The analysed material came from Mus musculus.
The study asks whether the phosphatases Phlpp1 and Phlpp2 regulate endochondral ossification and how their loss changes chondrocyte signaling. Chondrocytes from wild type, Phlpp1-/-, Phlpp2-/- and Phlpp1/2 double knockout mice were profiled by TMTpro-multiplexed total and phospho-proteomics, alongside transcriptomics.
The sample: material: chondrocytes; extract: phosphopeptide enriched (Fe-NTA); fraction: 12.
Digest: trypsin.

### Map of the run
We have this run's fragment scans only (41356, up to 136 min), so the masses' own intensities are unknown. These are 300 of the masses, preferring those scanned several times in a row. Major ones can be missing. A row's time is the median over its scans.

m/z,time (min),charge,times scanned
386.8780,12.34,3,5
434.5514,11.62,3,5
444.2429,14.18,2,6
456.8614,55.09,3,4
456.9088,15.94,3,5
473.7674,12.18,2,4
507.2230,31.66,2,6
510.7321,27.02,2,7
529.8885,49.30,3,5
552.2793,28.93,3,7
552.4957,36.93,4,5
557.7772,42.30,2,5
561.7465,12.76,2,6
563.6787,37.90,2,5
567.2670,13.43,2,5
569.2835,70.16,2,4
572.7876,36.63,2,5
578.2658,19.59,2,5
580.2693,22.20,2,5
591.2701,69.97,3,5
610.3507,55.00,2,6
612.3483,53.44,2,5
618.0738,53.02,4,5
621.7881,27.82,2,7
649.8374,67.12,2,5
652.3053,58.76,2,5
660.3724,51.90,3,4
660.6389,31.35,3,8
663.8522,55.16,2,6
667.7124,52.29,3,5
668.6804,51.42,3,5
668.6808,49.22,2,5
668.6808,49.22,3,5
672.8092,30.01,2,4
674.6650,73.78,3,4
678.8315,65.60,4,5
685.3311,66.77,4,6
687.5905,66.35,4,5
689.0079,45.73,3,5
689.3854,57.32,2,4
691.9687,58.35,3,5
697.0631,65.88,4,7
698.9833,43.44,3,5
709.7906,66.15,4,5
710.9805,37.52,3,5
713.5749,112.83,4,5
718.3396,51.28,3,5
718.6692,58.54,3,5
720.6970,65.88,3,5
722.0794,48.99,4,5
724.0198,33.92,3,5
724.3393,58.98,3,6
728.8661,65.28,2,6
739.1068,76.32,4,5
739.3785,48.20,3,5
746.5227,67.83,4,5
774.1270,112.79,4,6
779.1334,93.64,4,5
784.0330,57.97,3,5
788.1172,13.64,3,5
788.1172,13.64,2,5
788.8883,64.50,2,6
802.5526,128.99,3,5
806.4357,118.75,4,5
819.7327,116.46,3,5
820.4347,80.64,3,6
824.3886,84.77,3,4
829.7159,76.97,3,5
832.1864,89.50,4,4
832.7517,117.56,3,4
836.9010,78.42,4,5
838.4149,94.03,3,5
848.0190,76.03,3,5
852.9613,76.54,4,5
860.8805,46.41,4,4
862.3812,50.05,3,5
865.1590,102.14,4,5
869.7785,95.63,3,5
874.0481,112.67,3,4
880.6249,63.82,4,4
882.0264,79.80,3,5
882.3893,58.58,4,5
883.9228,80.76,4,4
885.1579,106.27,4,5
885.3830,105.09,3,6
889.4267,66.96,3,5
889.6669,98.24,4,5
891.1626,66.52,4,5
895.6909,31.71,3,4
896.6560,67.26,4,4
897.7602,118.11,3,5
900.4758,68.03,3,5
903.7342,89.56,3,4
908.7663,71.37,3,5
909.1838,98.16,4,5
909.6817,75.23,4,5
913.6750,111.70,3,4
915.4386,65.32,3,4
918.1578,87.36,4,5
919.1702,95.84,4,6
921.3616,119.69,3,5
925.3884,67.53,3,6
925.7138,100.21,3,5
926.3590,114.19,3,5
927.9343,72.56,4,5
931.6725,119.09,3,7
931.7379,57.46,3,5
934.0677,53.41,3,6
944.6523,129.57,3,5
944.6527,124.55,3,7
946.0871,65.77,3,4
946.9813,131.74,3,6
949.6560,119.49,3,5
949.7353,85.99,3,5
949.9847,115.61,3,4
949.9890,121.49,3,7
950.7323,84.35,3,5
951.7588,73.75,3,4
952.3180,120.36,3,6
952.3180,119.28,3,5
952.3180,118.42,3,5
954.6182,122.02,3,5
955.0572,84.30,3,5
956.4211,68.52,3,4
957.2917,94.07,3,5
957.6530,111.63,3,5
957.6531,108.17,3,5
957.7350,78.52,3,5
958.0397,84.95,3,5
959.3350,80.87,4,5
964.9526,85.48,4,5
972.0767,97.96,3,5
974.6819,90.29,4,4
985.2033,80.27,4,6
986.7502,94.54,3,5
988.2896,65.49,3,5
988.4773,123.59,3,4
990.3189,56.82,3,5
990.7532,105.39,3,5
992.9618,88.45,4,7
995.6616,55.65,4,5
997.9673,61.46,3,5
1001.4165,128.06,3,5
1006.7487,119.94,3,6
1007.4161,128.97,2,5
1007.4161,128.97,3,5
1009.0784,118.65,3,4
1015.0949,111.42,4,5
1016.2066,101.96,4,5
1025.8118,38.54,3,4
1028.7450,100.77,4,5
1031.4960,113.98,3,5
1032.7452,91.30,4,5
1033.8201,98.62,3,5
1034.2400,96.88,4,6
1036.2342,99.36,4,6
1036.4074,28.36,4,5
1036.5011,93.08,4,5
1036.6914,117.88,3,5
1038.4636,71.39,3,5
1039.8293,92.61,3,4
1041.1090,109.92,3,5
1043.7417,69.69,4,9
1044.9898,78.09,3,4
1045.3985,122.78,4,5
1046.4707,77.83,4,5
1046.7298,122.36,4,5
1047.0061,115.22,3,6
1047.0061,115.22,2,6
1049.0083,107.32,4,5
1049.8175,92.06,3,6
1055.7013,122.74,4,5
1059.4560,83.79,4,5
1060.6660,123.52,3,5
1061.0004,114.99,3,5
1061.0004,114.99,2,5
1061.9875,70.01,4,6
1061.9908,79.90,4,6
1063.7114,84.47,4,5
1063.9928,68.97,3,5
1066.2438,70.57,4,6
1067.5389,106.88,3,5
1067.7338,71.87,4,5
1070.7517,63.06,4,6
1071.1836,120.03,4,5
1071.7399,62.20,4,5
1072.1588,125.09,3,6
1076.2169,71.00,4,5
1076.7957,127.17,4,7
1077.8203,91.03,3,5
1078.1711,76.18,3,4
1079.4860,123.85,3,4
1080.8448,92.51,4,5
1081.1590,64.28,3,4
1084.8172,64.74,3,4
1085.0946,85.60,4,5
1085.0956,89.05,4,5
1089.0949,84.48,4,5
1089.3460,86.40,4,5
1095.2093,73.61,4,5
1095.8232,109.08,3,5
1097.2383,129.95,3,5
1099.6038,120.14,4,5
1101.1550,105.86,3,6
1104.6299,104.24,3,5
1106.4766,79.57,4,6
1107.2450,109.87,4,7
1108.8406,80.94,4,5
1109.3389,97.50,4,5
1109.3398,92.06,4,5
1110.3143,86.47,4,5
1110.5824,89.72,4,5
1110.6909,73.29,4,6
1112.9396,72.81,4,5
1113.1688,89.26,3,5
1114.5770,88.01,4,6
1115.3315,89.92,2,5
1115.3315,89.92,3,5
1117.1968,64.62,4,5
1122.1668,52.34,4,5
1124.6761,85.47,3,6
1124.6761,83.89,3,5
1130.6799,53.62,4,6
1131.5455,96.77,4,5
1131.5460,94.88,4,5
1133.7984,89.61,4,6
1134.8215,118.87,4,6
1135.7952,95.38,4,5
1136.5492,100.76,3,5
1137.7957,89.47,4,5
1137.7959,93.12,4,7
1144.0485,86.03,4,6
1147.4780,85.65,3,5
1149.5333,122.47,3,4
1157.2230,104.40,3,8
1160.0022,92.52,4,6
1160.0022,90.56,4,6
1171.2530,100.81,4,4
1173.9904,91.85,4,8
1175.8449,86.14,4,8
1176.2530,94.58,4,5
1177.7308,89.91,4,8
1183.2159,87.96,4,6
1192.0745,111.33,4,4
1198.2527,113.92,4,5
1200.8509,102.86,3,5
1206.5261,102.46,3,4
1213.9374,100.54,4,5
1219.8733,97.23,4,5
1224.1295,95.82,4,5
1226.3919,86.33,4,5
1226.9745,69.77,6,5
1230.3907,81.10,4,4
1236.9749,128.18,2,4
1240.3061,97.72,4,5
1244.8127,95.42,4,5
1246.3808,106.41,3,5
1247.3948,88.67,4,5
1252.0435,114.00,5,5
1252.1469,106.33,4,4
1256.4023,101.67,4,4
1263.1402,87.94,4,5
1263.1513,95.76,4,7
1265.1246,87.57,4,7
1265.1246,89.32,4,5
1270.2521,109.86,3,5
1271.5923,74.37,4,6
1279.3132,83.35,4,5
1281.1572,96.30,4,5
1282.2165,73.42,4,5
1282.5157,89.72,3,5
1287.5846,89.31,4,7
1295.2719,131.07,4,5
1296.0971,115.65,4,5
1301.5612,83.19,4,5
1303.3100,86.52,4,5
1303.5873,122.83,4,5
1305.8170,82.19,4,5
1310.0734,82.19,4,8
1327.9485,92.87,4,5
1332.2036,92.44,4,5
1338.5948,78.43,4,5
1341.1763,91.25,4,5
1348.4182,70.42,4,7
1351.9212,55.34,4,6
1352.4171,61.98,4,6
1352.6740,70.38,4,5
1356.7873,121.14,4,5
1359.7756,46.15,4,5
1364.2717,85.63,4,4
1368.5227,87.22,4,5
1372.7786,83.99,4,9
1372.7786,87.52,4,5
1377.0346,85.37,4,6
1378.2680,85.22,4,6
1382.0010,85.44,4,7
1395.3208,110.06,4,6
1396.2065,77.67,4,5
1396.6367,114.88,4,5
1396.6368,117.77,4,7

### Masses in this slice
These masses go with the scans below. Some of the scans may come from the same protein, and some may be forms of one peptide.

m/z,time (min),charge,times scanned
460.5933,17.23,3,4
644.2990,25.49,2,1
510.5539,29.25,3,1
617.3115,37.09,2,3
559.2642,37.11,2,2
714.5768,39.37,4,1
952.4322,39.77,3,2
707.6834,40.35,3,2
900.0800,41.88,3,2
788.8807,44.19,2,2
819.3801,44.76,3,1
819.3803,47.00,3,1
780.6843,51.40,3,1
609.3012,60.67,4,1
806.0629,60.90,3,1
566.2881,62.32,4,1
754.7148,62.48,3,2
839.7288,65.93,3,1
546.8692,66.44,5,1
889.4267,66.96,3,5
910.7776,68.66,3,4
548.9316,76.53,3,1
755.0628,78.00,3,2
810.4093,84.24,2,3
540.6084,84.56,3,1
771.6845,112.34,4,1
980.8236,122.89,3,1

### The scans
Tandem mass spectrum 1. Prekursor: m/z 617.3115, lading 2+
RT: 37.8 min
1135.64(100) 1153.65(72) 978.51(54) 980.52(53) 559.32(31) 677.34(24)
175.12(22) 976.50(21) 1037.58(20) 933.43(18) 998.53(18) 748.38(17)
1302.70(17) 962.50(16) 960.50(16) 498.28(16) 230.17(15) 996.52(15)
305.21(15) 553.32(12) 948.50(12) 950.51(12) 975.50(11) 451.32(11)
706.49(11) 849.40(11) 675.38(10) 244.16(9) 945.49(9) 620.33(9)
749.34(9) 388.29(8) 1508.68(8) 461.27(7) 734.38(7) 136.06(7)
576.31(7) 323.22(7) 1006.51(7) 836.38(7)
Ion assignments: 175.12 = y1+ +R, 576.31 = y6+, 675.38 = y7+ +V, 461.27 = b2-H3PO4+, 305.21 = cleaved tag
Peptide call: (+304.21)-S(+79.97)SVSSVGAR
Certainty: 0.55
Also possible: (+304.21)-SS(+79.97)VSSVGAR (confidence 0.35)

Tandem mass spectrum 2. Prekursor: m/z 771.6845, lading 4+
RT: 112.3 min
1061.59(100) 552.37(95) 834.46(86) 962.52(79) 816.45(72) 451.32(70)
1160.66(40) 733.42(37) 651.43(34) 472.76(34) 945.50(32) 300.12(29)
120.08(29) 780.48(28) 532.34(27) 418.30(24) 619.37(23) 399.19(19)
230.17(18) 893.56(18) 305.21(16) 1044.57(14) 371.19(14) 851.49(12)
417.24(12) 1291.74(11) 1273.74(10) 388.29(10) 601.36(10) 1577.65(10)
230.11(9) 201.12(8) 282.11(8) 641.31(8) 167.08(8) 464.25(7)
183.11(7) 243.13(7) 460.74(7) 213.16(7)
Ion assignments: 451.32 = y1+ +K(+304.21), 552.37 = y2+ +T, 651.43 = y3+ +V, 780.48 = y4+ +E, 893.56 = y5+ +L, 1291.74 = y9+, 418.30 = b1+ +(+304.21)-L, 532.34 = b2+ +N, 619.37 = b3+ +S, 733.42 = b4+ +N, 834.46 = b5+ +T, 962.52 = b6+ +Q, 1061.59 = b7+ +V, 1160.66 = b8+ +V, 1273.74 = b9+ +L, 601.36 = b3-H2O+, 816.45 = b5-H2O+, 945.50 = b6-NH3+, 1044.57 = b7-NH3+, 183.11 = int(LS-H2O), 201.12 = int(LS), 213.16 = int(VL), 230.11 = int(TQ), 243.13 = int(LE), 282.11 = int(PSD-H2O), 300.12 = int(PSD), 399.19 = int(PSDV), 641.31 = int(PSDVLE), 305.21 = cleaved tag
Peptide call: (+304.21)-LNSNTQVVLLSATM(+15.99)PSDVLEVTK(+304.21)
Certainty: 0.99

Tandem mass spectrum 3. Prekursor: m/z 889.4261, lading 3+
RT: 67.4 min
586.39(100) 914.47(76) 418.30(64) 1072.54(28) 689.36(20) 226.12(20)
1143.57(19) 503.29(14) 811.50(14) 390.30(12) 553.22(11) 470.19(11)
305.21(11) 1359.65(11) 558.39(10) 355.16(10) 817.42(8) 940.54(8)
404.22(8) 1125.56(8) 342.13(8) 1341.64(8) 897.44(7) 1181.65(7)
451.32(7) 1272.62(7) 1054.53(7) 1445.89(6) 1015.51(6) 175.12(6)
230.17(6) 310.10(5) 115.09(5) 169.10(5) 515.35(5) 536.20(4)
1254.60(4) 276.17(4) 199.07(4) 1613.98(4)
Ion assignments: 175.12 = y1+ +R, 276.17 = y2+ +T, 404.22 = y3+ +Q, 503.29 = y4+ +V, 689.36 = y6+ +GE, 817.42 = y7+ +Q, 914.47 = y8+ +P, 1015.51 = y9+ +T, 1072.54 = y10+ +G, 1143.57 = y11+ +A, 1272.62 = y12+ +E, 1359.65 = y13+ +S, 418.30 = b1+ +(+304.21)-L, 515.35 = b2+ +P, 586.39 = b3+ +A, 811.50 = b5+ +PQ, 940.54 = b6+ +E, 897.44 = y8-NH3+, 1054.53 = y10-H2O+, 1125.56 = y11-H2O+, 1254.60 = y12-H2O+, 1341.64 = y13-H2O+, 390.30 = a1+, 558.39 = a3+, 169.10 = int(PA), 226.12 = int(PQ), 355.16 = int(PQE), 470.19 = int(PQED), 305.21 = cleaved tag
Peptide call: (+304.21)-LPAPQEDT(+79.97)ASEAGTPQGEVQTR
Certainty: 0.80
Also possible: (+304.21)-LPAPQEDTAS(+79.97)EAGTPQGEVQTR (confidence 0.20)

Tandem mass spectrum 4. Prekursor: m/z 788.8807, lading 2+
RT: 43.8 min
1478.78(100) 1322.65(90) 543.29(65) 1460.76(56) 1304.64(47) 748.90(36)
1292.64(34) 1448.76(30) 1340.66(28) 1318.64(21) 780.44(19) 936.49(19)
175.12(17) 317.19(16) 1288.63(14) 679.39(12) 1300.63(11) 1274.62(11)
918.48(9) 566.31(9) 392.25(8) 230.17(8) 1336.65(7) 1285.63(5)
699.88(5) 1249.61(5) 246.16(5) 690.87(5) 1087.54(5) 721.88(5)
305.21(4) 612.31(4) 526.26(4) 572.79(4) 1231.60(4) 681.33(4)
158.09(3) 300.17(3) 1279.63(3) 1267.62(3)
Ion assignments: 175.12 = y1+ +R, 246.16 = y2+ +A, 317.19 = y3+ +A, 543.29 = y5+ +PE, 392.25 = b1+ +(+304.21)-S, 566.31 = b3+ +SS, 679.39 = b4+ +L, 780.44 = b5+ +T, 158.09 = y1-NH3+, 300.17 = y3-NH3+, 526.26 = y5-NH3+, 612.31 = y6-H3PO4+, 1087.54 = y11-H3PO4+, 936.49 = b7-H3PO4+, 305.21 = cleaved tag
Peptide call: (+304.21)-SSSLTSS(+79.97)PEAAR
Certainty: 0.95

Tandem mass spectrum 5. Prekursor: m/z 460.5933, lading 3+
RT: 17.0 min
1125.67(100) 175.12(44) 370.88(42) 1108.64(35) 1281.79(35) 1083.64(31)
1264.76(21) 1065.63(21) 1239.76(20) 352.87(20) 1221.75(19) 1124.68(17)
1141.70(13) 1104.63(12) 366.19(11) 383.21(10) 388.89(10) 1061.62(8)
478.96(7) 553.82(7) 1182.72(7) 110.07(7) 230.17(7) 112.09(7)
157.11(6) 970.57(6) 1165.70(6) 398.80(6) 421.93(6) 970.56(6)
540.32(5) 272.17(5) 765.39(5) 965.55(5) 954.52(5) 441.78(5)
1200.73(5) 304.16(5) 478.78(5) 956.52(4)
Ion assignments: none
Peptide call: no reliable match

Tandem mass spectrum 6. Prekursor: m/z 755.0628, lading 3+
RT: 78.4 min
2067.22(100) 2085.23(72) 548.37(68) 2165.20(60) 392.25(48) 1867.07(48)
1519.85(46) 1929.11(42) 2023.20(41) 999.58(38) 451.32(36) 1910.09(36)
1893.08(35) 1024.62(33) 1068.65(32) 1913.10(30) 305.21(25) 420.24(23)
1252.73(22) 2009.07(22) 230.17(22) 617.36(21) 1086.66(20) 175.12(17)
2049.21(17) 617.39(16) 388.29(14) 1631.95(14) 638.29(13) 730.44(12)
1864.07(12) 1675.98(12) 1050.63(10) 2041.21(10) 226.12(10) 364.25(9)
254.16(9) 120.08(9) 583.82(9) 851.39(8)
Ion assignments: 451.32 = y1+ +K(+304.21), 548.37 = y2+ +P, 583.82 = y7++, 392.25 = b1+ +(+304.21)-S, 617.36 = b3+ +PQ, 730.44 = b4+ +L, 617.39 = y3-H3PO4+, 1068.65 = y7-H3PO4+, 999.58 = b7-H3PO4+, 1252.73 = b9-H3PO4+, 364.25 = a1+, 305.21 = cleaved tag
Peptide call: (+304.21)-SPQLSLS(+79.97)PRPTS(+79.97)PK(+304.21)
Certainty: 0.80
Also possible: (+304.21)-SPQLS(+79.97)LSPRPTS(+79.97)PK(+304.21) (confidence 0.20)

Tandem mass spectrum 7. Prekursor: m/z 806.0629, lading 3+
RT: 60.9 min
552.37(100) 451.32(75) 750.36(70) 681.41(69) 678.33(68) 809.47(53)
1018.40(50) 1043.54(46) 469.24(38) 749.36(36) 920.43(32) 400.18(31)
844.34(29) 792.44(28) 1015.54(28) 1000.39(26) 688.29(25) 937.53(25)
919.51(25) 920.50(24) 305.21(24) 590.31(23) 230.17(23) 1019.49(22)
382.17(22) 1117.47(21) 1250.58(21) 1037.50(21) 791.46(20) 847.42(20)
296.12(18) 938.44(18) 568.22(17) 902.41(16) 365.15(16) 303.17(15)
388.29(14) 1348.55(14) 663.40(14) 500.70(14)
Ion assignments: 451.32 = y1+ +K(+304.21), 552.37 = y2+ +T, 681.41 = y3+ +E, 809.47 = y4+ +Q, 937.53 = y5+ +Q, 688.29 = b3+ +(+304.21)-ST(+79.97)D, 663.40 = y3-H2O+, 791.46 = y4-H2O+, 792.44 = y4-NH3+, 919.51 = y5-H2O+, 920.50 = y5-NH3+, 590.31 = b3-H3PO4+, 844.34 = b5-H2O+, 938.44 = b7-H3PO4+, 1018.40 = b7-H2O+, 1037.50 = b8-H3PO4+, 1117.47 = b8-H2O+, 1348.55 = b11-H2O+, 305.21 = cleaved tag
Peptide call: (+304.21)-ST(+79.97)DSSSSVSGSLQQETK(+304.21)
Certainty: 0.55
Also possible: (+304.21)-S(+79.97)TDSSSSVSGSLQQETK(+304.21) (confidence 0.35); (+304.21)-STDS(+79.97)SSSVSGSLQQETK(+304.21) (confidence 0.05)

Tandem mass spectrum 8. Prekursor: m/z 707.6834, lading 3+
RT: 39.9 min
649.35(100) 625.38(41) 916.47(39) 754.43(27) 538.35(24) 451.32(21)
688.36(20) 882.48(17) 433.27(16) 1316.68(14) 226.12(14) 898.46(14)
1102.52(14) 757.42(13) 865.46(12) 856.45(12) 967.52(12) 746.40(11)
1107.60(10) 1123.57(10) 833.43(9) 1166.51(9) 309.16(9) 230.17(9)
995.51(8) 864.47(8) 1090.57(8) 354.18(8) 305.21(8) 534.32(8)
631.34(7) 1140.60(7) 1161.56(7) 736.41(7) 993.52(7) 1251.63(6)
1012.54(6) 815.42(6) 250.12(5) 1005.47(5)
Ion assignments: 451.32 = y1+ +K(+304.21), 538.35 = y2+ +S, 625.38 = y3+ +S, 754.43 = y4+ +E, 882.48 = y5+ +Q, 1107.60 = y7+ +PQ, 433.27 = b1+ +(+304.21)-Q, 534.32 = b2+ +T, 649.35 = b3+ +D, 746.40 = b4+ +P, 833.43 = b5+ +S, 736.41 = y4-H2O+, 864.47 = y5-H2O+, 865.46 = y5-NH3+, 993.52 = y6-NH3+, 1090.57 = y7-NH3+, 631.34 = b3-H2O+, 815.42 = b5-H2O+, 916.47 = b6-H3PO4+, 226.12 = int(PQ), 354.18 = int(PQQ), 305.21 = cleaved tag
Peptide call: (+304.21)-QTDPST(+79.97)PQQESSK(+304.21)
Certainty: 0.95
Also possible: (+304.21)-QTDPS(+79.97)TPQQESSK(+304.21) (confidence 0.05)

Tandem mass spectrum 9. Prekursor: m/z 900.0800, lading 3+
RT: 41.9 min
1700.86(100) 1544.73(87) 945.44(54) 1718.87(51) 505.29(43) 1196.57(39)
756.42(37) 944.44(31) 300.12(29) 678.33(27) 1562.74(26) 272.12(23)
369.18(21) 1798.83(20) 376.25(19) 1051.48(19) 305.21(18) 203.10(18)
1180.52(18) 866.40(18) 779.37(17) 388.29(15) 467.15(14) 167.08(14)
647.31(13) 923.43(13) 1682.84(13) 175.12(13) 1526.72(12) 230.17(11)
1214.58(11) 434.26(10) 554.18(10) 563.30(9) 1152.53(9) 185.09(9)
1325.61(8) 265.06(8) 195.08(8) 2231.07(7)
Ion assignments: 203.10 = y2+ +PS, 467.15 = y4+ +PS(+79.97), 554.18 = y5+ +S, 434.26 = b1+ +(+304.21)-E, 563.30 = b2+ +E, 678.33 = b3+ +D, 779.37 = b4+ +T, 866.40 = b5+ +S, 923.43 = b6+ +G, 1051.48 = b7+ +Q, 1180.52 = b8+ +E, 185.09 = y2-H2O+, 272.12 = y3-H3PO4+, 369.18 = y4-H3PO4+, 1152.53 = a8+, 305.21 = cleaved tag
Peptide call: (+304.21)-EEDTSGQEQSDTTK(+304.21)SPS(+79.97)PS
Certainty: 0.60
Also possible: (+304.21)-EEDTSGQEQSDTTK(+304.21)S(+79.97)PSPS (confidence 0.35)

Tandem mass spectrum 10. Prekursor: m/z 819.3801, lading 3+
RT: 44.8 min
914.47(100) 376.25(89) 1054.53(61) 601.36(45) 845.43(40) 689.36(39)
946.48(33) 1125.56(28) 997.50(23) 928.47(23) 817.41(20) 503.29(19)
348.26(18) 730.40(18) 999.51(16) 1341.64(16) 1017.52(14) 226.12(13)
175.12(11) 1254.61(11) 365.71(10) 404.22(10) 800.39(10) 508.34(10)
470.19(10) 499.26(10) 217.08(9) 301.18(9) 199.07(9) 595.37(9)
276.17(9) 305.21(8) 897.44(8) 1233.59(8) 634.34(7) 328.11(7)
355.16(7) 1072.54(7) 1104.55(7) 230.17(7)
Ion assignments: 175.12 = y1+ +R, 276.17 = y2+ +T, 404.22 = y3+ +Q, 503.29 = y4+ +V, 689.36 = y6+ +GE, 817.41 = y7+ +Q, 914.47 = y8+ +P, 376.25 = b1+ +(+304.21)-A, 601.36 = b3+ +PQ, 730.40 = b4+ +E, 845.43 = b5+ +D, 946.48 = b6+ +T, 1017.52 = b7+ +A, 1104.55 = b8+ +S, 1233.59 = b9+ +E, 800.39 = y7-NH3+, 897.44 = y8-NH3+, 997.50 = y9-H3PO4+, 499.26 = y9-H3PO4++, 1054.53 = y10-H3PO4+, 1125.56 = y11-H3PO4+, 1254.61 = y12-H3PO4+, 1341.64 = y13-H3PO4+, 928.47 = b6-H2O+, 999.51 = b7-H2O+, 348.26 = a1+, 199.07 = int(DT-H2O), 217.08 = int(DT), 226.12 = int(PQ), 355.16 = int(PQE), 470.19 = int(PQED), 305.21 = cleaved tag
Peptide call: (+304.21)-APQEDTASEAGT(+79.97)PQGEVQTR
Certainty: 0.99

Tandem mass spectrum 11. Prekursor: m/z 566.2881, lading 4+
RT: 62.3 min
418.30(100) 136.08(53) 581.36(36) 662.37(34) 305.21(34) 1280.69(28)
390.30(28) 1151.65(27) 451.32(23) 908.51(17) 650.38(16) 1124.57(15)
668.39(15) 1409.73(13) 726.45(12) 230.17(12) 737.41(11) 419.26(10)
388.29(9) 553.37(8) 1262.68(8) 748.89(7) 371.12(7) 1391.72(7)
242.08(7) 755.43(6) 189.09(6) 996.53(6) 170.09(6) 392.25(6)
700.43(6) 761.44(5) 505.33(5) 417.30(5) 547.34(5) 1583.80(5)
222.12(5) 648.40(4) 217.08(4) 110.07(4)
Ion assignments: 451.32 = y1+ +K(+304.21), 418.30 = b1+ +(+304.21)-L, 581.36 = b2+ +Y, 668.39 = b3+ +S, 755.43 = b4+ +S, 648.40 = y3-H3PO4+, 908.51 = y5-H3PO4+, 1151.65 = y7-H3PO4+, 1280.69 = y8-H3PO4+, 1409.73 = y9-H3PO4+, 748.89 = y10-H3PO4++, 1583.80 = y11-H3PO4+, 650.38 = b3-H2O+, 737.41 = b4-H2O+, 390.30 = a1+, 553.37 = a2+, 189.09 = int(SE-CO), 217.08 = int(SE), 136.08 = immonium Y, 305.21 = cleaved tag
Peptide call: (+304.21)-LYSSEESRPYT(+79.97)NK(+304.21)
Certainty: 0.90
Also possible: (+304.21)-LYSSEES(+79.97)RPYTNK(+304.21) (confidence 0.05)

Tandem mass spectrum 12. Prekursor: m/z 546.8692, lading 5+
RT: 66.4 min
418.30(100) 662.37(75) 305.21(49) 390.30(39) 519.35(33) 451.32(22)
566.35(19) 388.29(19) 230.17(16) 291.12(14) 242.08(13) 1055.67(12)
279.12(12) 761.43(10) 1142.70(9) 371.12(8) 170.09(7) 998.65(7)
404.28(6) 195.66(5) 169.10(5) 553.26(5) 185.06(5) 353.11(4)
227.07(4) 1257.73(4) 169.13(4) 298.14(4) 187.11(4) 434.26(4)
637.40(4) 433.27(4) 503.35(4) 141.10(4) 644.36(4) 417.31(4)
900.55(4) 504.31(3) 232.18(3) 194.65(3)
Ion assignments: 451.32 = y1+ +K(+304.21), 566.35 = y2+ +D, 998.65 = y3+ +K(+304.21), 1055.67 = y4+ +G, 1142.70 = y5+ +S, 1257.73 = y6+ +D, 418.30 = b1+ +(+304.21)-I, 662.37 = b3+ +ED, 761.43 = b4+ +V, 644.36 = b3-H2O+, 390.30 = a1+, 519.35 = a2+, 305.21 = cleaved tag
Peptide call: (+304.21)-IEDVGS(+79.97)DEEDDSGK(+304.21)DK(+304.21)
Certainty: 0.99

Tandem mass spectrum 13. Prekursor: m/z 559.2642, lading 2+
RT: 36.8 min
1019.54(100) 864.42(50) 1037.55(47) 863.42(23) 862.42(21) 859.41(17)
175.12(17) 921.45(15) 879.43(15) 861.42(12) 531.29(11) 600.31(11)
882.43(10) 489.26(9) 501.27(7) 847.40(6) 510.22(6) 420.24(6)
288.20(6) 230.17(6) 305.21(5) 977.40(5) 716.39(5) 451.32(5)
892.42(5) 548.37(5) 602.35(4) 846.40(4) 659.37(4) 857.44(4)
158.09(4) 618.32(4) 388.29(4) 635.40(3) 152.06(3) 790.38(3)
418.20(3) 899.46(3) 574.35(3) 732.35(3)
Ion assignments: 175.12 = y1+ +R, 418.20 = y4+ +GGE, 531.29 = y5+ +L, 420.24 = b1+ +(+304.21)-D, 158.09 = y1-NH3+, 600.31 = y6-H3PO4+, 489.26 = b2-H3PO4+, 602.35 = b3-H3PO4+, 659.37 = b4-H3PO4+, 716.39 = b5-H3PO4+, 305.21 = cleaved tag
Peptide call: (+304.21)-DS(+79.97)LGGER
Certainty: 0.99

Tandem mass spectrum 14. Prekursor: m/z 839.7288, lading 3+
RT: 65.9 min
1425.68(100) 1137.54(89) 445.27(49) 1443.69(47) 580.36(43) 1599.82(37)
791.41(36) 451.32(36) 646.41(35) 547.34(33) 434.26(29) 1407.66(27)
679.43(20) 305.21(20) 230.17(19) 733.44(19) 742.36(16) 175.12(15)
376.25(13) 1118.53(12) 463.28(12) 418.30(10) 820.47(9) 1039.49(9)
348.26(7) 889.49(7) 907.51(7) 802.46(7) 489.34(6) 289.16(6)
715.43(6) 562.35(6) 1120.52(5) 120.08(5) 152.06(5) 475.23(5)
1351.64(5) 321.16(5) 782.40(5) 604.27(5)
Ion assignments: 451.32 = y1+ +K(+304.21), 580.36 = y2+ +E, 679.43 = y3+ +V, 434.26 = b1+ +(+304.21)-E, 547.34 = b2+ +L, 646.41 = b3+ +V, 733.44 = b4+ +S, 820.47 = b5+ +S, 907.51 = b6+ +S, 562.35 = y2-H2O+, 715.43 = b4-H2O+, 802.46 = b5-H2O+, 889.49 = b6-H2O+, 305.21 = cleaved tag
Peptide call: (+304.21)-ELVSSSS(+79.97)SGSDSDSEVEK(+304.21)
Certainty: 0.25
Also possible: (+304.21)-ELVSSSSSGSDSDS(+79.97)EVEK(+304.21) (confidence 0.25); (+304.21)-ELVSSSSS(+79.97)GSDSDSEVEK(+304.21) (confidence 0.20); (+304.21)-ELVSSSSSGSDS(+79.97)DSEVEK(+304.21) (confidence 0.15)

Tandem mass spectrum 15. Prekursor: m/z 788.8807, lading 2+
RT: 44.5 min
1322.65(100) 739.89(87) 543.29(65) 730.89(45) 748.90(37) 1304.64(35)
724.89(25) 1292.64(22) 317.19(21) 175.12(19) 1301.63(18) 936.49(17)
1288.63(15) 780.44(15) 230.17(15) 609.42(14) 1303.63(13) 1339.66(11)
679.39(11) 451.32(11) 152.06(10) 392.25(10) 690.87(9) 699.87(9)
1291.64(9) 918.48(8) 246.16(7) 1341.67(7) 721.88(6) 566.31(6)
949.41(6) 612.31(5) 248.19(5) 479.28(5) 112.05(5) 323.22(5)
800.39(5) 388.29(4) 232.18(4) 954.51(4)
Same precursor as scan 4. The peaks in common include scan 4's b1+, b3+, b4+, b5+, y1+, y2+, y3+ and y5+.
Ion assignments: 175.12 = y1+ +R, 246.16 = y2+ +A, 317.19 = y3+ +A, 543.29 = y5+ +PE, 392.25 = b1+ +(+304.21)-S, 479.28 = b2+ +S, 566.31 = b3+ +S, 679.39 = b4+ +L, 780.44 = b5+ +T, 612.31 = y6-H3PO4+, 800.39 = y8-H3PO4+, 936.49 = b7-H3PO4+, 739.89 = prec-H3PO4++
Peptide call: (+304.21)-SSSLTSS(+79.97)PEAAR
Certainty: 0.98

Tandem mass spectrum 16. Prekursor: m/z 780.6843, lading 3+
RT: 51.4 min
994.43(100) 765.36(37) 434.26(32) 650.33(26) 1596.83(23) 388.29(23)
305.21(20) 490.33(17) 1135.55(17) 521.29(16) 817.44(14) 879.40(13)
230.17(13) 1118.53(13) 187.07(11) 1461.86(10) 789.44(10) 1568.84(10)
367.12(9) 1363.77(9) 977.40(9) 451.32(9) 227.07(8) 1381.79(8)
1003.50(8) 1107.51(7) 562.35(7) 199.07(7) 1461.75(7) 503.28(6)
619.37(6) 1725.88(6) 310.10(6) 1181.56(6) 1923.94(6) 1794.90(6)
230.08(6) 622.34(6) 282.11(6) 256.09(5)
Ion assignments: 817.44 = y7+, 1003.50 = y9+ +EG, 1118.53 = y10+ +D, 434.26 = b1+ +(+304.21)-E, 1107.51 = b7+, 305.21 = cleaved tag
Peptide call: (+304.21)-EEENVDSDDEGELQDLLS
Certainty: 0.45

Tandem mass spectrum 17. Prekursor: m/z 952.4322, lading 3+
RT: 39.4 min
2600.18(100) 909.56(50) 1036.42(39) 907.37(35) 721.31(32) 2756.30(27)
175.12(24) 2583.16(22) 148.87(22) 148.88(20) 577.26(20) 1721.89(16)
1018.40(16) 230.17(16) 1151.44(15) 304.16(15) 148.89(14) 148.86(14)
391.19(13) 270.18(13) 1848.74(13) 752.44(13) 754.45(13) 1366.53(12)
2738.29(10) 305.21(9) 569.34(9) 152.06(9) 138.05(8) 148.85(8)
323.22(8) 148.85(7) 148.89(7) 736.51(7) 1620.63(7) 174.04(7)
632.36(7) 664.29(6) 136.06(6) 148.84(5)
Ion assignments: 175.12 = y1+ +R, 304.16 = y2+ +E, 391.19 = y3+ +S, 577.26 = y5+ +GE, 664.29 = y6+ +S, 721.31 = y7+ +G, 907.37 = y9+ +GE, 1036.42 = y10+ +E, 1151.44 = y11+ +D, 1366.53 = y13+ +SQ, 909.56 = b3+ +(+304.21)-K(+304.21)GD, 569.34 = b5++ +VE, 1018.40 = y10-H2O+, 1620.63 = y16-H3PO4+, 1848.74 = y18-H3PO4+, 632.36 = b7-H3PO4++, 1721.89 = b11-H3PO4+, 305.21 = cleaved tag
Peptide call: (+304.21)-K(+304.21)GDVEGS(+79.97)QSQDEGEGSGESER
Certainty: 0.99

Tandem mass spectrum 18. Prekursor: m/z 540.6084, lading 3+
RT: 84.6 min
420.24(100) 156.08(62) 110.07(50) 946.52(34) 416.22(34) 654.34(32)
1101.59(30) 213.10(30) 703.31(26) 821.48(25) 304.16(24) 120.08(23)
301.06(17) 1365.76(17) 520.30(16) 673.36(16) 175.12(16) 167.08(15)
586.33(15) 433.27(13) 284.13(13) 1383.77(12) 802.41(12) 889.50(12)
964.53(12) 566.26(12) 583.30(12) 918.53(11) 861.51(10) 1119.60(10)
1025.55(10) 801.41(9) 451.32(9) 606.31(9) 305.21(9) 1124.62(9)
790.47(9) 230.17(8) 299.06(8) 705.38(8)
Ion assignments: 175.12 = y1+ +R, 416.22 = y4+ +PSG, 586.33 = y6+ +GL, 673.36 = y7+ +S, 433.27 = b1+ +(+304.21)-Q, 520.30 = b2+ +S, 802.41 = y8-H2O+, 120.08 = immonium F, 305.21 = cleaved tag
Peptide call: (+304.21)-QSIS(+79.97)FSGLPSGR
Certainty: 0.90
Also possible: (+304.21)-QSISFS(+79.97)GLPSGR (confidence 0.05)

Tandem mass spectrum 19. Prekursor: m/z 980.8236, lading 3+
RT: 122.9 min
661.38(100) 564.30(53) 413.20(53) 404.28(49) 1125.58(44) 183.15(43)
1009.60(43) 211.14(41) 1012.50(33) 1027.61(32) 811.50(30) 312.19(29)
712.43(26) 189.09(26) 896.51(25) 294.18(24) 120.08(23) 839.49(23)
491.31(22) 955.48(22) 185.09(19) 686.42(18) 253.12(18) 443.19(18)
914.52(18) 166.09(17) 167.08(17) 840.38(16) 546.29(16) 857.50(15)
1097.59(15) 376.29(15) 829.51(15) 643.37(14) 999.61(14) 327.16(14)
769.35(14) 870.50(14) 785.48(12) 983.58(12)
Ion assignments: 166.09 = y1+ +F, 253.12 = y2+ +S, 564.30 = y5+ +PLT, 404.28 = b1+ +(+304.21)-V, 491.31 = b2+ +S, 955.48 = b6+, 1012.50 = b7+ +G, 1125.58 = b8+ +L, 546.29 = y5-H2O+, 661.38 = b4-H3PO4+, 857.50 = b6-H3PO4+, 914.52 = b7-H3PO4+, 1027.61 = b8-H3PO4+, 376.29 = a1+, 1097.59 = a8+, 167.08 = int(PS-H2O), 183.15 = int(LP-CO), 185.09 = int(PS), 189.09 = int(ST), 211.14 = int(LP), 294.18 = int(PLT-H2O), 312.19 = int(PLT), 327.16 = int(PSAA), 413.20 = int(PSID), 443.19 = int(PSGNS), 120.08 = immonium F
Peptide call: (+304.21)-VSTS(+79.97)PVGLPSIDPSGNSPSAAAPLTSF
Certainty: 0.80
Also possible: (+304.21)-VST(+79.97)SPVGLPSIDPSGNSPSAAAPLTSF (confidence 0.05)

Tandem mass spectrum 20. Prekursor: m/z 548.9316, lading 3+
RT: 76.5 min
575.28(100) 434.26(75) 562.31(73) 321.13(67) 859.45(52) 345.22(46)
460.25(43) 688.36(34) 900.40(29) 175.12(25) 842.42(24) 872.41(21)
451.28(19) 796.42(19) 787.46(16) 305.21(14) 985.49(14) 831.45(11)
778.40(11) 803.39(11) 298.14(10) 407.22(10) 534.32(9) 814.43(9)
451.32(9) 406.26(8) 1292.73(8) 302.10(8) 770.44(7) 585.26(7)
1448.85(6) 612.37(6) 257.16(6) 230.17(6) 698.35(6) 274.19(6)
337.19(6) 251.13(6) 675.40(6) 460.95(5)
Ion assignments: 175.12 = y1+ +R, 274.19 = y2+ +V, 345.22 = y3+ +A, 460.25 = y4+ +D, 575.28 = y5+ +D, 688.36 = y6+ +I, 803.39 = y7+ +D, 434.26 = b1+ +(+304.21)-E, 562.31 = b2+ +Q, 675.40 = b3+ +I, 257.16 = y2-NH3+, 872.41 = y8-H3PO4+, 985.49 = y9-H3PO4+, 859.45 = b5-H3PO4+, 406.26 = a1+, 534.32 = a2+, 302.10 = int(DDA), 305.21 = cleaved tag
Peptide call: (+304.21)-EQIS(+79.97)DIDDAVR
Certainty: 0.99

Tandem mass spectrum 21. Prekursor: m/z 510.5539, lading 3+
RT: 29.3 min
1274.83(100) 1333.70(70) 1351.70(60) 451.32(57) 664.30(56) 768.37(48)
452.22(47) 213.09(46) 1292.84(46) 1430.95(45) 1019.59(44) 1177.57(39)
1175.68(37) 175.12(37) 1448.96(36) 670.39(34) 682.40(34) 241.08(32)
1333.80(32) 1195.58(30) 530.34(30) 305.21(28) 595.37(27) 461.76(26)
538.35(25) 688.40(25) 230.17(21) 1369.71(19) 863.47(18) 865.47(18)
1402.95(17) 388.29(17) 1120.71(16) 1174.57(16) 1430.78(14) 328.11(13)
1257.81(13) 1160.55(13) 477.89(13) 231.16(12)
Ion assignments: 175.12 = y1+ +R, 452.22 = y3+ +YN, 664.30 = y5+ +PD, 231.16 = b1++ +(+304.21)-R, 530.34 = b2-H3PO4+, 768.37 = b4-H3PO4+, 477.89 = prec-H3PO4+++, 305.21 = cleaved tag
Peptide call: (+304.21)-RS(+79.97)AS(+79.97)PDYNR
Certainty: 0.99

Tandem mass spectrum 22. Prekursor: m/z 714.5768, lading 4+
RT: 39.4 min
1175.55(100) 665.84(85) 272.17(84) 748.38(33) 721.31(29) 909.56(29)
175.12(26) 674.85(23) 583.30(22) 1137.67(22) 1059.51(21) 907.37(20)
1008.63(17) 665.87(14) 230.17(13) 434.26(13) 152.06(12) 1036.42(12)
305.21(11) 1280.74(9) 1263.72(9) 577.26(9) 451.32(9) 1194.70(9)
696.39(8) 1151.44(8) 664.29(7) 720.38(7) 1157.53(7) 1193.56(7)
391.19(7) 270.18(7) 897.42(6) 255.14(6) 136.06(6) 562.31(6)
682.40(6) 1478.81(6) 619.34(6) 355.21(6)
The same neutral mass as scan 17, at another charge and at about the same time. Recurring here: that scan's y1+, y3+, y5+, y6+, y7+, y9+, y10+ and y11+.
Ion assignments: 175.12 = y1+ +R, 391.19 = y3+ +SE, 577.26 = y5+ +GE, 664.29 = y6+ +S, 721.31 = y7+ +G, 907.37 = y9+ +GE, 1036.42 = y10+ +E, 1151.44 = y11+ +D, 909.56 = b3+ +(+304.21)-K(+304.21)GD, 1008.63 = b4+ +V, 1137.67 = b5+ +E, 1194.70 = b6+ +G, 1263.72 = b7-H3PO4+, 696.39 = b8-H3PO4++, 1478.81 = b9-H3PO4+, 305.21 = cleaved tag
Peptide call: (+304.21)-K(+304.21)GDVEGS(+79.97)QSQDEGEGSGESER
Certainty: 0.95
Also possible: (+304.21)-K(+304.21)GDVEGSQS(+79.97)QDEGEGSGESER (confidence 0.05)

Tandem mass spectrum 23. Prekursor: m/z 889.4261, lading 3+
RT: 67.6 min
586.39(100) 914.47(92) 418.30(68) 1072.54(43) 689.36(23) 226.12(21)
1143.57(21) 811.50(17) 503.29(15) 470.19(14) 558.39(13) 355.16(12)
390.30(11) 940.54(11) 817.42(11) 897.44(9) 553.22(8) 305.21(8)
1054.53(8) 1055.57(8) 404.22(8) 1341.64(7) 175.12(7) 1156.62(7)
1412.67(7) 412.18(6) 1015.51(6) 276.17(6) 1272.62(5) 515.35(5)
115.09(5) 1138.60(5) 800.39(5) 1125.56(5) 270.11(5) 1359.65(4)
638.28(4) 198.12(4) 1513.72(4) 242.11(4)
Compared with scan 10, this peptide measures about 210.14 Da heavier. The peaks in common include that scan's y1+, y2+, y3+, y4+, y6+, y7+ and y8+. Moved by the same mass: that scan's b1+ to 586.39 (b3+ here), b3+ to 811.50 (b5+ here), b4+ to 940.54 (b6+ here), b5+ to 1055.57 (b7+ here), b6+ to 1156.62 (b8+ here).
Ion assignments: 175.12 = y1+ +R, 276.17 = y2+ +T, 404.22 = y3+ +Q, 503.29 = y4+ +V, 689.36 = y6+ +GE, 817.42 = y7+ +Q, 914.47 = y8+ +P, 1015.51 = y9+ +T, 1072.54 = y10+ +G, 1143.57 = y11+ +A, 1272.62 = y12+ +E, 418.30 = b1+ +(+304.21)-L, 515.35 = b2+ +P, 586.39 = b3+ +A, 811.50 = b5+ +PQ, 940.54 = b6+ +E, 1055.57 = b7+ +D, 1156.62 = b8+ +T, 800.39 = y7-NH3+, 897.44 = y8-NH3+, 1054.53 = y10-H2O+, 1125.56 = y11-H2O+, 1341.64 = y13-H3PO4+, 1412.67 = y14-H3PO4+, 1513.72 = y15-H3PO4+, 1138.60 = b8-H2O+, 390.30 = a1+, 558.39 = a3+, 198.12 = int(PQ-CO), 226.12 = int(PQ), 355.16 = int(PQE), 412.18 = int(PQGE), 470.19 = int(PQED), 638.28 = int(PAPQED), 305.21 = cleaved tag
Peptide call: (+304.21)-LPAPQEDTAS(+79.97)EAGTPQGEVQTR
Certainty: 0.95

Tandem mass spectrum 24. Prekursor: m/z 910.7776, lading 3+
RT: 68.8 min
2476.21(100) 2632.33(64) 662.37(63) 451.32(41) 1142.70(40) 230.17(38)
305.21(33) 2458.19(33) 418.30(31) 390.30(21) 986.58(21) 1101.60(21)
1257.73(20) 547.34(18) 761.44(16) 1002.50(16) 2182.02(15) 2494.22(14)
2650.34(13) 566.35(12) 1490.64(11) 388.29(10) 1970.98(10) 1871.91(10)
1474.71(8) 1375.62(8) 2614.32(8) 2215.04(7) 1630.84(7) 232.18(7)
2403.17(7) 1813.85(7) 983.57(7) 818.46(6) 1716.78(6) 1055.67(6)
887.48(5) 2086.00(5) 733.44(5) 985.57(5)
The same neutral mass as scan 12, at another charge, but 2 min later. Recurring here: scan 12's b1+, b3+, b4+, y1+, y2+, y4+, y5+ and y6+.
Ion assignments: 451.32 = y1+ +K(+304.21), 566.35 = y2+ +D, 1055.67 = y4+ +GK(+304.21), 1142.70 = y5+ +S, 1257.73 = y6+ +D, 1630.84 = y9+ +EED, 418.30 = b1+ +(+304.21)-I, 547.34 = b2+ +E, 662.37 = b3+ +D, 761.44 = b4+ +V, 818.46 = b5+ +G, 1871.91 = y12-H3PO4+, 1970.98 = y13-H3PO4+, 2086.00 = y14-H3PO4+, 2215.04 = y15-H3PO4+, 887.48 = b6-H3PO4+, 1002.50 = b7-H3PO4+, 1375.62 = b10-H3PO4+, 1490.64 = b11-H3PO4+, 2182.02 = b15-H3PO4+, 390.30 = a1+, 733.44 = a4+, 305.21 = cleaved tag
Peptide call: (+304.21)-IEDVGS(+79.97)DEEDDSGK(+304.21)DK(+304.21)
Certainty: 0.99

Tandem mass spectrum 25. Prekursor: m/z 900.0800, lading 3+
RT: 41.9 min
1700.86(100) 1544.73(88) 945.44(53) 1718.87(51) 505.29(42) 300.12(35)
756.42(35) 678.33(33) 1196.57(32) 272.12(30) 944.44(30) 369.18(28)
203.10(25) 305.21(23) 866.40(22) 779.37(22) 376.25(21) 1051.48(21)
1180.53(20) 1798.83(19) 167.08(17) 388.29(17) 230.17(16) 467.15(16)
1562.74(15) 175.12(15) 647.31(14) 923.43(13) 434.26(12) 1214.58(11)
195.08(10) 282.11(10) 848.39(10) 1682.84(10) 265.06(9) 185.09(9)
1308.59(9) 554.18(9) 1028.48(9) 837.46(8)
Ion assignments: 203.10 = y2+ +PS, 467.15 = y4+ +PS(+79.97), 554.18 = y5+ +S, 434.26 = b1+ +(+304.21)-E, 678.33 = b3+ +ED, 779.37 = b4+ +T, 866.40 = b5+ +S, 923.43 = b6+ +G, 1051.48 = b7+ +Q, 1180.53 = b8+ +E, 1308.59 = b9+ +Q, 185.09 = y2-H2O+, 272.12 = y3-H3PO4+, 369.18 = y4-H3PO4+, 848.39 = b5-H2O+, 305.21 = cleaved tag
Peptide call: (+304.21)-EEDTSGQEQSDTTK(+304.21)SPS(+79.97)PS
Certainty: 0.55
Also possible: (+304.21)-EEDTSGQEQSDTTK(+304.21)S(+79.97)PSPS (confidence 0.35); (+304.21)-EEDTSGQEQSDTTK(+304.21)SPSPS(+79.97) (confidence 0.05)

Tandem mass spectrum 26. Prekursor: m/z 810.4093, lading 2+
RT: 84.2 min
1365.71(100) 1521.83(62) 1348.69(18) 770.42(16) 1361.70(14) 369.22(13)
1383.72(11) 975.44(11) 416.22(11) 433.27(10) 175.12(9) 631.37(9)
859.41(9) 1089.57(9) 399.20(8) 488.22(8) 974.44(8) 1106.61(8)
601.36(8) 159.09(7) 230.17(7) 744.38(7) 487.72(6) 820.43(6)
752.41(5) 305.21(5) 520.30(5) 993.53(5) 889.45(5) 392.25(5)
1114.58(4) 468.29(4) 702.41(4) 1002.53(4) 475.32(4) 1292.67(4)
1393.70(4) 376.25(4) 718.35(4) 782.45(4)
The same neutral mass as scan 18, in a different charge state and at about the same time. The peaks in common include that scan's b1+, b2+, y1+ and y4+.
Ion assignments: 175.12 = y1+ +R, 416.22 = y4+ +PSG, 820.43 = y8+, 433.27 = b1+ +(+304.21)-Q, 520.30 = b2+ +S, 399.20 = y4-NH3+, 889.45 = y9-H3PO4+, 1002.53 = y10-H3PO4+, 1089.57 = y11-H3PO4+, 702.41 = b4-H3PO4+, 993.53 = b7-H3PO4+, 1106.61 = b8-H3PO4+, 305.21 = cleaved tag
Peptide call: (+304.21)-QSIS(+79.97)FSGLPSGR
Certainty: 0.95

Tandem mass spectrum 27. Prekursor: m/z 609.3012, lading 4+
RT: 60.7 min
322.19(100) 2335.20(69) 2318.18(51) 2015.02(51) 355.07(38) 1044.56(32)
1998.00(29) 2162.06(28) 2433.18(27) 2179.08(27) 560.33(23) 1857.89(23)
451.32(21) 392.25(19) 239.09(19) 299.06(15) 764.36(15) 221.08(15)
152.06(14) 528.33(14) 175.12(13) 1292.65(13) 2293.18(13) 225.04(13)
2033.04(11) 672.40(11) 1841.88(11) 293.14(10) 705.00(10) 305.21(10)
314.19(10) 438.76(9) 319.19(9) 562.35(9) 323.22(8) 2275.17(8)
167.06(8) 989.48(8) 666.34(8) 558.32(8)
Ion assignments: none
Peptide call: none found

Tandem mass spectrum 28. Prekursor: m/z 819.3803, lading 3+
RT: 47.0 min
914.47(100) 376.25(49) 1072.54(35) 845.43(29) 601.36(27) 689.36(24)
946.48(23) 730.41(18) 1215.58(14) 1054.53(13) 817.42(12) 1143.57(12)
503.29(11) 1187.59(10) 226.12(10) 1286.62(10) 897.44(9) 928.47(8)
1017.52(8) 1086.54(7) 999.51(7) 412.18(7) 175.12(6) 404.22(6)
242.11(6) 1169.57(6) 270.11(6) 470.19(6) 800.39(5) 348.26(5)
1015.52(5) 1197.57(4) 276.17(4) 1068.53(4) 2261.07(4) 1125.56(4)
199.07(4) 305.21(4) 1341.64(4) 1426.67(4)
Same precursor as scan 10, but 2 min later. A modification may sit on another residue here, which would move the fragments between the two sites. Shared peaks include scan 10's b7+, y1+, y2+, y3+, y4+, y6+, y7+ and y8+.
Ion assignments: 175.12 = y1+ +R, 276.17 = y2+ +T, 404.22 = y3+ +Q, 503.29 = y4+ +V, 689.36 = y6+ +GE, 817.42 = y7+ +Q, 914.47 = y8+ +P, 1015.52 = y9+ +T, 1072.54 = y10+ +G, 1143.57 = y11+ +A, 376.25 = b1+ +(+304.21)-A, 601.36 = b3+ +PQ, 730.41 = b4+ +E, 845.43 = b5+ +D, 946.48 = b6+ +T, 1017.52 = b7+ +A, 800.39 = y7-NH3+, 897.44 = y8-NH3+, 1054.53 = y10-H2O+, 1125.56 = y11-H2O+, 1341.64 = y13-H3PO4+, 928.47 = b6-H2O+, 999.51 = b7-H2O+, 1086.54 = b8-H3PO4+, 1215.58 = b9-H3PO4+, 1286.62 = b10-H3PO4+, 348.26 = a1+, 226.12 = int(PQ), 412.18 = int(PQGE), 470.19 = int(PQED), 305.21 = cleaved tag
Peptide call: (+304.21)-APQEDTAS(+79.97)EAGTPQGEVQTR
Certainty: 0.99

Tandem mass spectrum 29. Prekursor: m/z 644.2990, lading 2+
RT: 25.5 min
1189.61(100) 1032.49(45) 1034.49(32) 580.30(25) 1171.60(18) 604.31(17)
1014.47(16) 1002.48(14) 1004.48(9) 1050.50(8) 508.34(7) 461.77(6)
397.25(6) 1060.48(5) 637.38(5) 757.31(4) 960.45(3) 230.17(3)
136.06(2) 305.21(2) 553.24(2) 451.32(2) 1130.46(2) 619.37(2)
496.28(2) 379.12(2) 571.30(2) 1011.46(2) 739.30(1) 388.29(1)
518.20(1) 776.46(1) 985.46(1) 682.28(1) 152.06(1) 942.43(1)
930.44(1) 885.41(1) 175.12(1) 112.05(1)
Ion assignments: none
Peptide call: none found

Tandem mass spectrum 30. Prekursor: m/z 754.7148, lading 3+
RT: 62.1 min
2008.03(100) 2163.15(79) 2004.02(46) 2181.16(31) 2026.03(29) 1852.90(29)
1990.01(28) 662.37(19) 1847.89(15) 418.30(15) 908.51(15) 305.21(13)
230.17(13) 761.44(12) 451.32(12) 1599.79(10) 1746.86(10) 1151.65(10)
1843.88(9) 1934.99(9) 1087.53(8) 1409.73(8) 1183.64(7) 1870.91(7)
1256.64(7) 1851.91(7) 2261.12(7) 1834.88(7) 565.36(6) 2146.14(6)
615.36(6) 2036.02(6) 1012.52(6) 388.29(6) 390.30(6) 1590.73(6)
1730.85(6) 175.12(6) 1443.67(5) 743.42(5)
Ion assignments: 451.32 = y1+ +K(+304.21), 565.36 = y2+ +N, 418.30 = b1+ +(+304.21)-L, 1256.64 = b8+, 908.51 = y5-H3PO4+, 1151.65 = y7-H3PO4+, 1409.73 = y9-H3PO4+, 1746.86 = y12-H3PO4+, 1599.79 = b11-H3PO4+, 390.30 = a1+, 305.21 = cleaved tag
Peptide call: (+304.21)-LYSSEESRPYT(+79.97)NK(+304.21)
Certainty: 0.98

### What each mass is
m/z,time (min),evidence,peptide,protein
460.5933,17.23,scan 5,unassigned,-
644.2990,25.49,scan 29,unassigned,-
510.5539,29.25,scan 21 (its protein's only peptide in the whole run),(+304.21)-RS(+79.97)AS(+79.97)PDYNR,Trip12 (rests on one peptide)
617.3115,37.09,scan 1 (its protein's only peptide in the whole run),(+304.21)-S(+79.97)SVSSVGAR (site uncertain),Frmd8 (rests on one peptide)
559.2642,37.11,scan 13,(+304.21)-DS(+79.97)LGGER,Ehbp1l1
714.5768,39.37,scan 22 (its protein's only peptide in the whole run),(+304.21)-K(+304.21)GDVEGS(+79.97)QSQDEGEGSGESER (site uncertain),Smc3 (rests on one peptide)
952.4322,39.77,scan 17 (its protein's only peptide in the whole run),(+304.21)-K(+304.21)GDVEGS(+79.97)QSQDEGEGSGESER,Smc3 (rests on one peptide)
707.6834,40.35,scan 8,(+304.21)-QTDPST(+79.97)PQQESSK(+304.21) (site uncertain),Cdk13
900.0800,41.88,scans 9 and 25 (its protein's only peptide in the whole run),(+304.21)-EEDTSGQEQSDTTK(+304.21)SPS(+79.97)PS (site uncertain),Rabl2 (rests on one peptide)
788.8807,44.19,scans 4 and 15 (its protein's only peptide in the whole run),(+304.21)-SSSLTSS(+79.97)PEAAR,Pacrgl (rests on one peptide)
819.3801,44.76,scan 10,(+304.21)-APQEDTASEAGT(+79.97)PQGEVQTR,Raly
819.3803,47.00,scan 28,(+304.21)-APQEDTAS(+79.97)EAGTPQGEVQTR,Raly
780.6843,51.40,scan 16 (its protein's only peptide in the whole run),(+304.21)-EEENVDSDDEGELQDLLS (only a guess),"Znf830, if the peptide is right (rests on one peptide)"
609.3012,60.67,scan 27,unassigned,-
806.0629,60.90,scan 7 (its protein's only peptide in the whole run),(+304.21)-ST(+79.97)DSSSSVSGSLQQETK(+304.21) (site uncertain),Caap1 (rests on one peptide)
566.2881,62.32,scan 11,(+304.21)-LYSSEESRPYT(+79.97)NK(+304.21) (site uncertain),Cdk13
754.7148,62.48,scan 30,(+304.21)-LYSSEESRPYT(+79.97)NK(+304.21),Cdk13
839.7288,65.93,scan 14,(+304.21)-ELVSSSS(+79.97)SGSDSDSEVEK(+304.21) (site uncertain),Sub1
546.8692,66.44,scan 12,(+304.21)-IEDVGS(+79.97)DEEDDSGK(+304.21)DK(+304.21),Hsp90ab1
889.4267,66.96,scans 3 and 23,(+304.21)-LPAPQEDTAS(+79.97)EAGTPQGEVQTR,Raly
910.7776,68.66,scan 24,(+304.21)-IEDVGS(+79.97)DEEDDSGK(+304.21)DK(+304.21),Hsp90ab1
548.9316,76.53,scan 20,(+304.21)-EQIS(+79.97)DIDDAVR,Sub1
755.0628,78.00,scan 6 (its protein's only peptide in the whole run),(+304.21)-SPQLSLS(+79.97)PRPTS(+79.97)PK(+304.21) (site uncertain),Wiz (rests on one peptide)
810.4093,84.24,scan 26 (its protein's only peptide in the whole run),(+304.21)-QSIS(+79.97)FSGLPSGR,Zfp36 (rests on one peptide)
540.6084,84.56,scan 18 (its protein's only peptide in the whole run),(+304.21)-QSIS(+79.97)FSGLPSGR (site uncertain),Zfp36 (rests on one peptide)
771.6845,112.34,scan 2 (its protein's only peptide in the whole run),(+304.21)-LNSNTQVVLLSATM(+15.99)PSDVLEVTK(+304.21),Eif4a1 (rests on one peptide)
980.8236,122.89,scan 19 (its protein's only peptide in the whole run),(+304.21)-VSTS(+79.97)PVGLPSIDPSGNSPSAAAPLTSF (site uncertain),Ankhd1 (rests on one peptide)

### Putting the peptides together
- Scans 3, 10, 23 and 28: 2 peptides of RNA-binding protein Raly (Raly, Q64012). These scans cover residues 261-282 of its 312 residues.
- Scans 8, 11 and 30: 2 peptides of Cyclin-dependent kinase 13 (Cdk13, Q69ZA1). These scans cover residues 861-873 and 1142-1154 of its 1511 residues.
- Scans 14 and 20: 2 peptides of Activated RNA polymerase II transcriptional coactivator p15 (Sub1, P11031). These scans cover residues 6-23 and 115-125 of its 127 residues.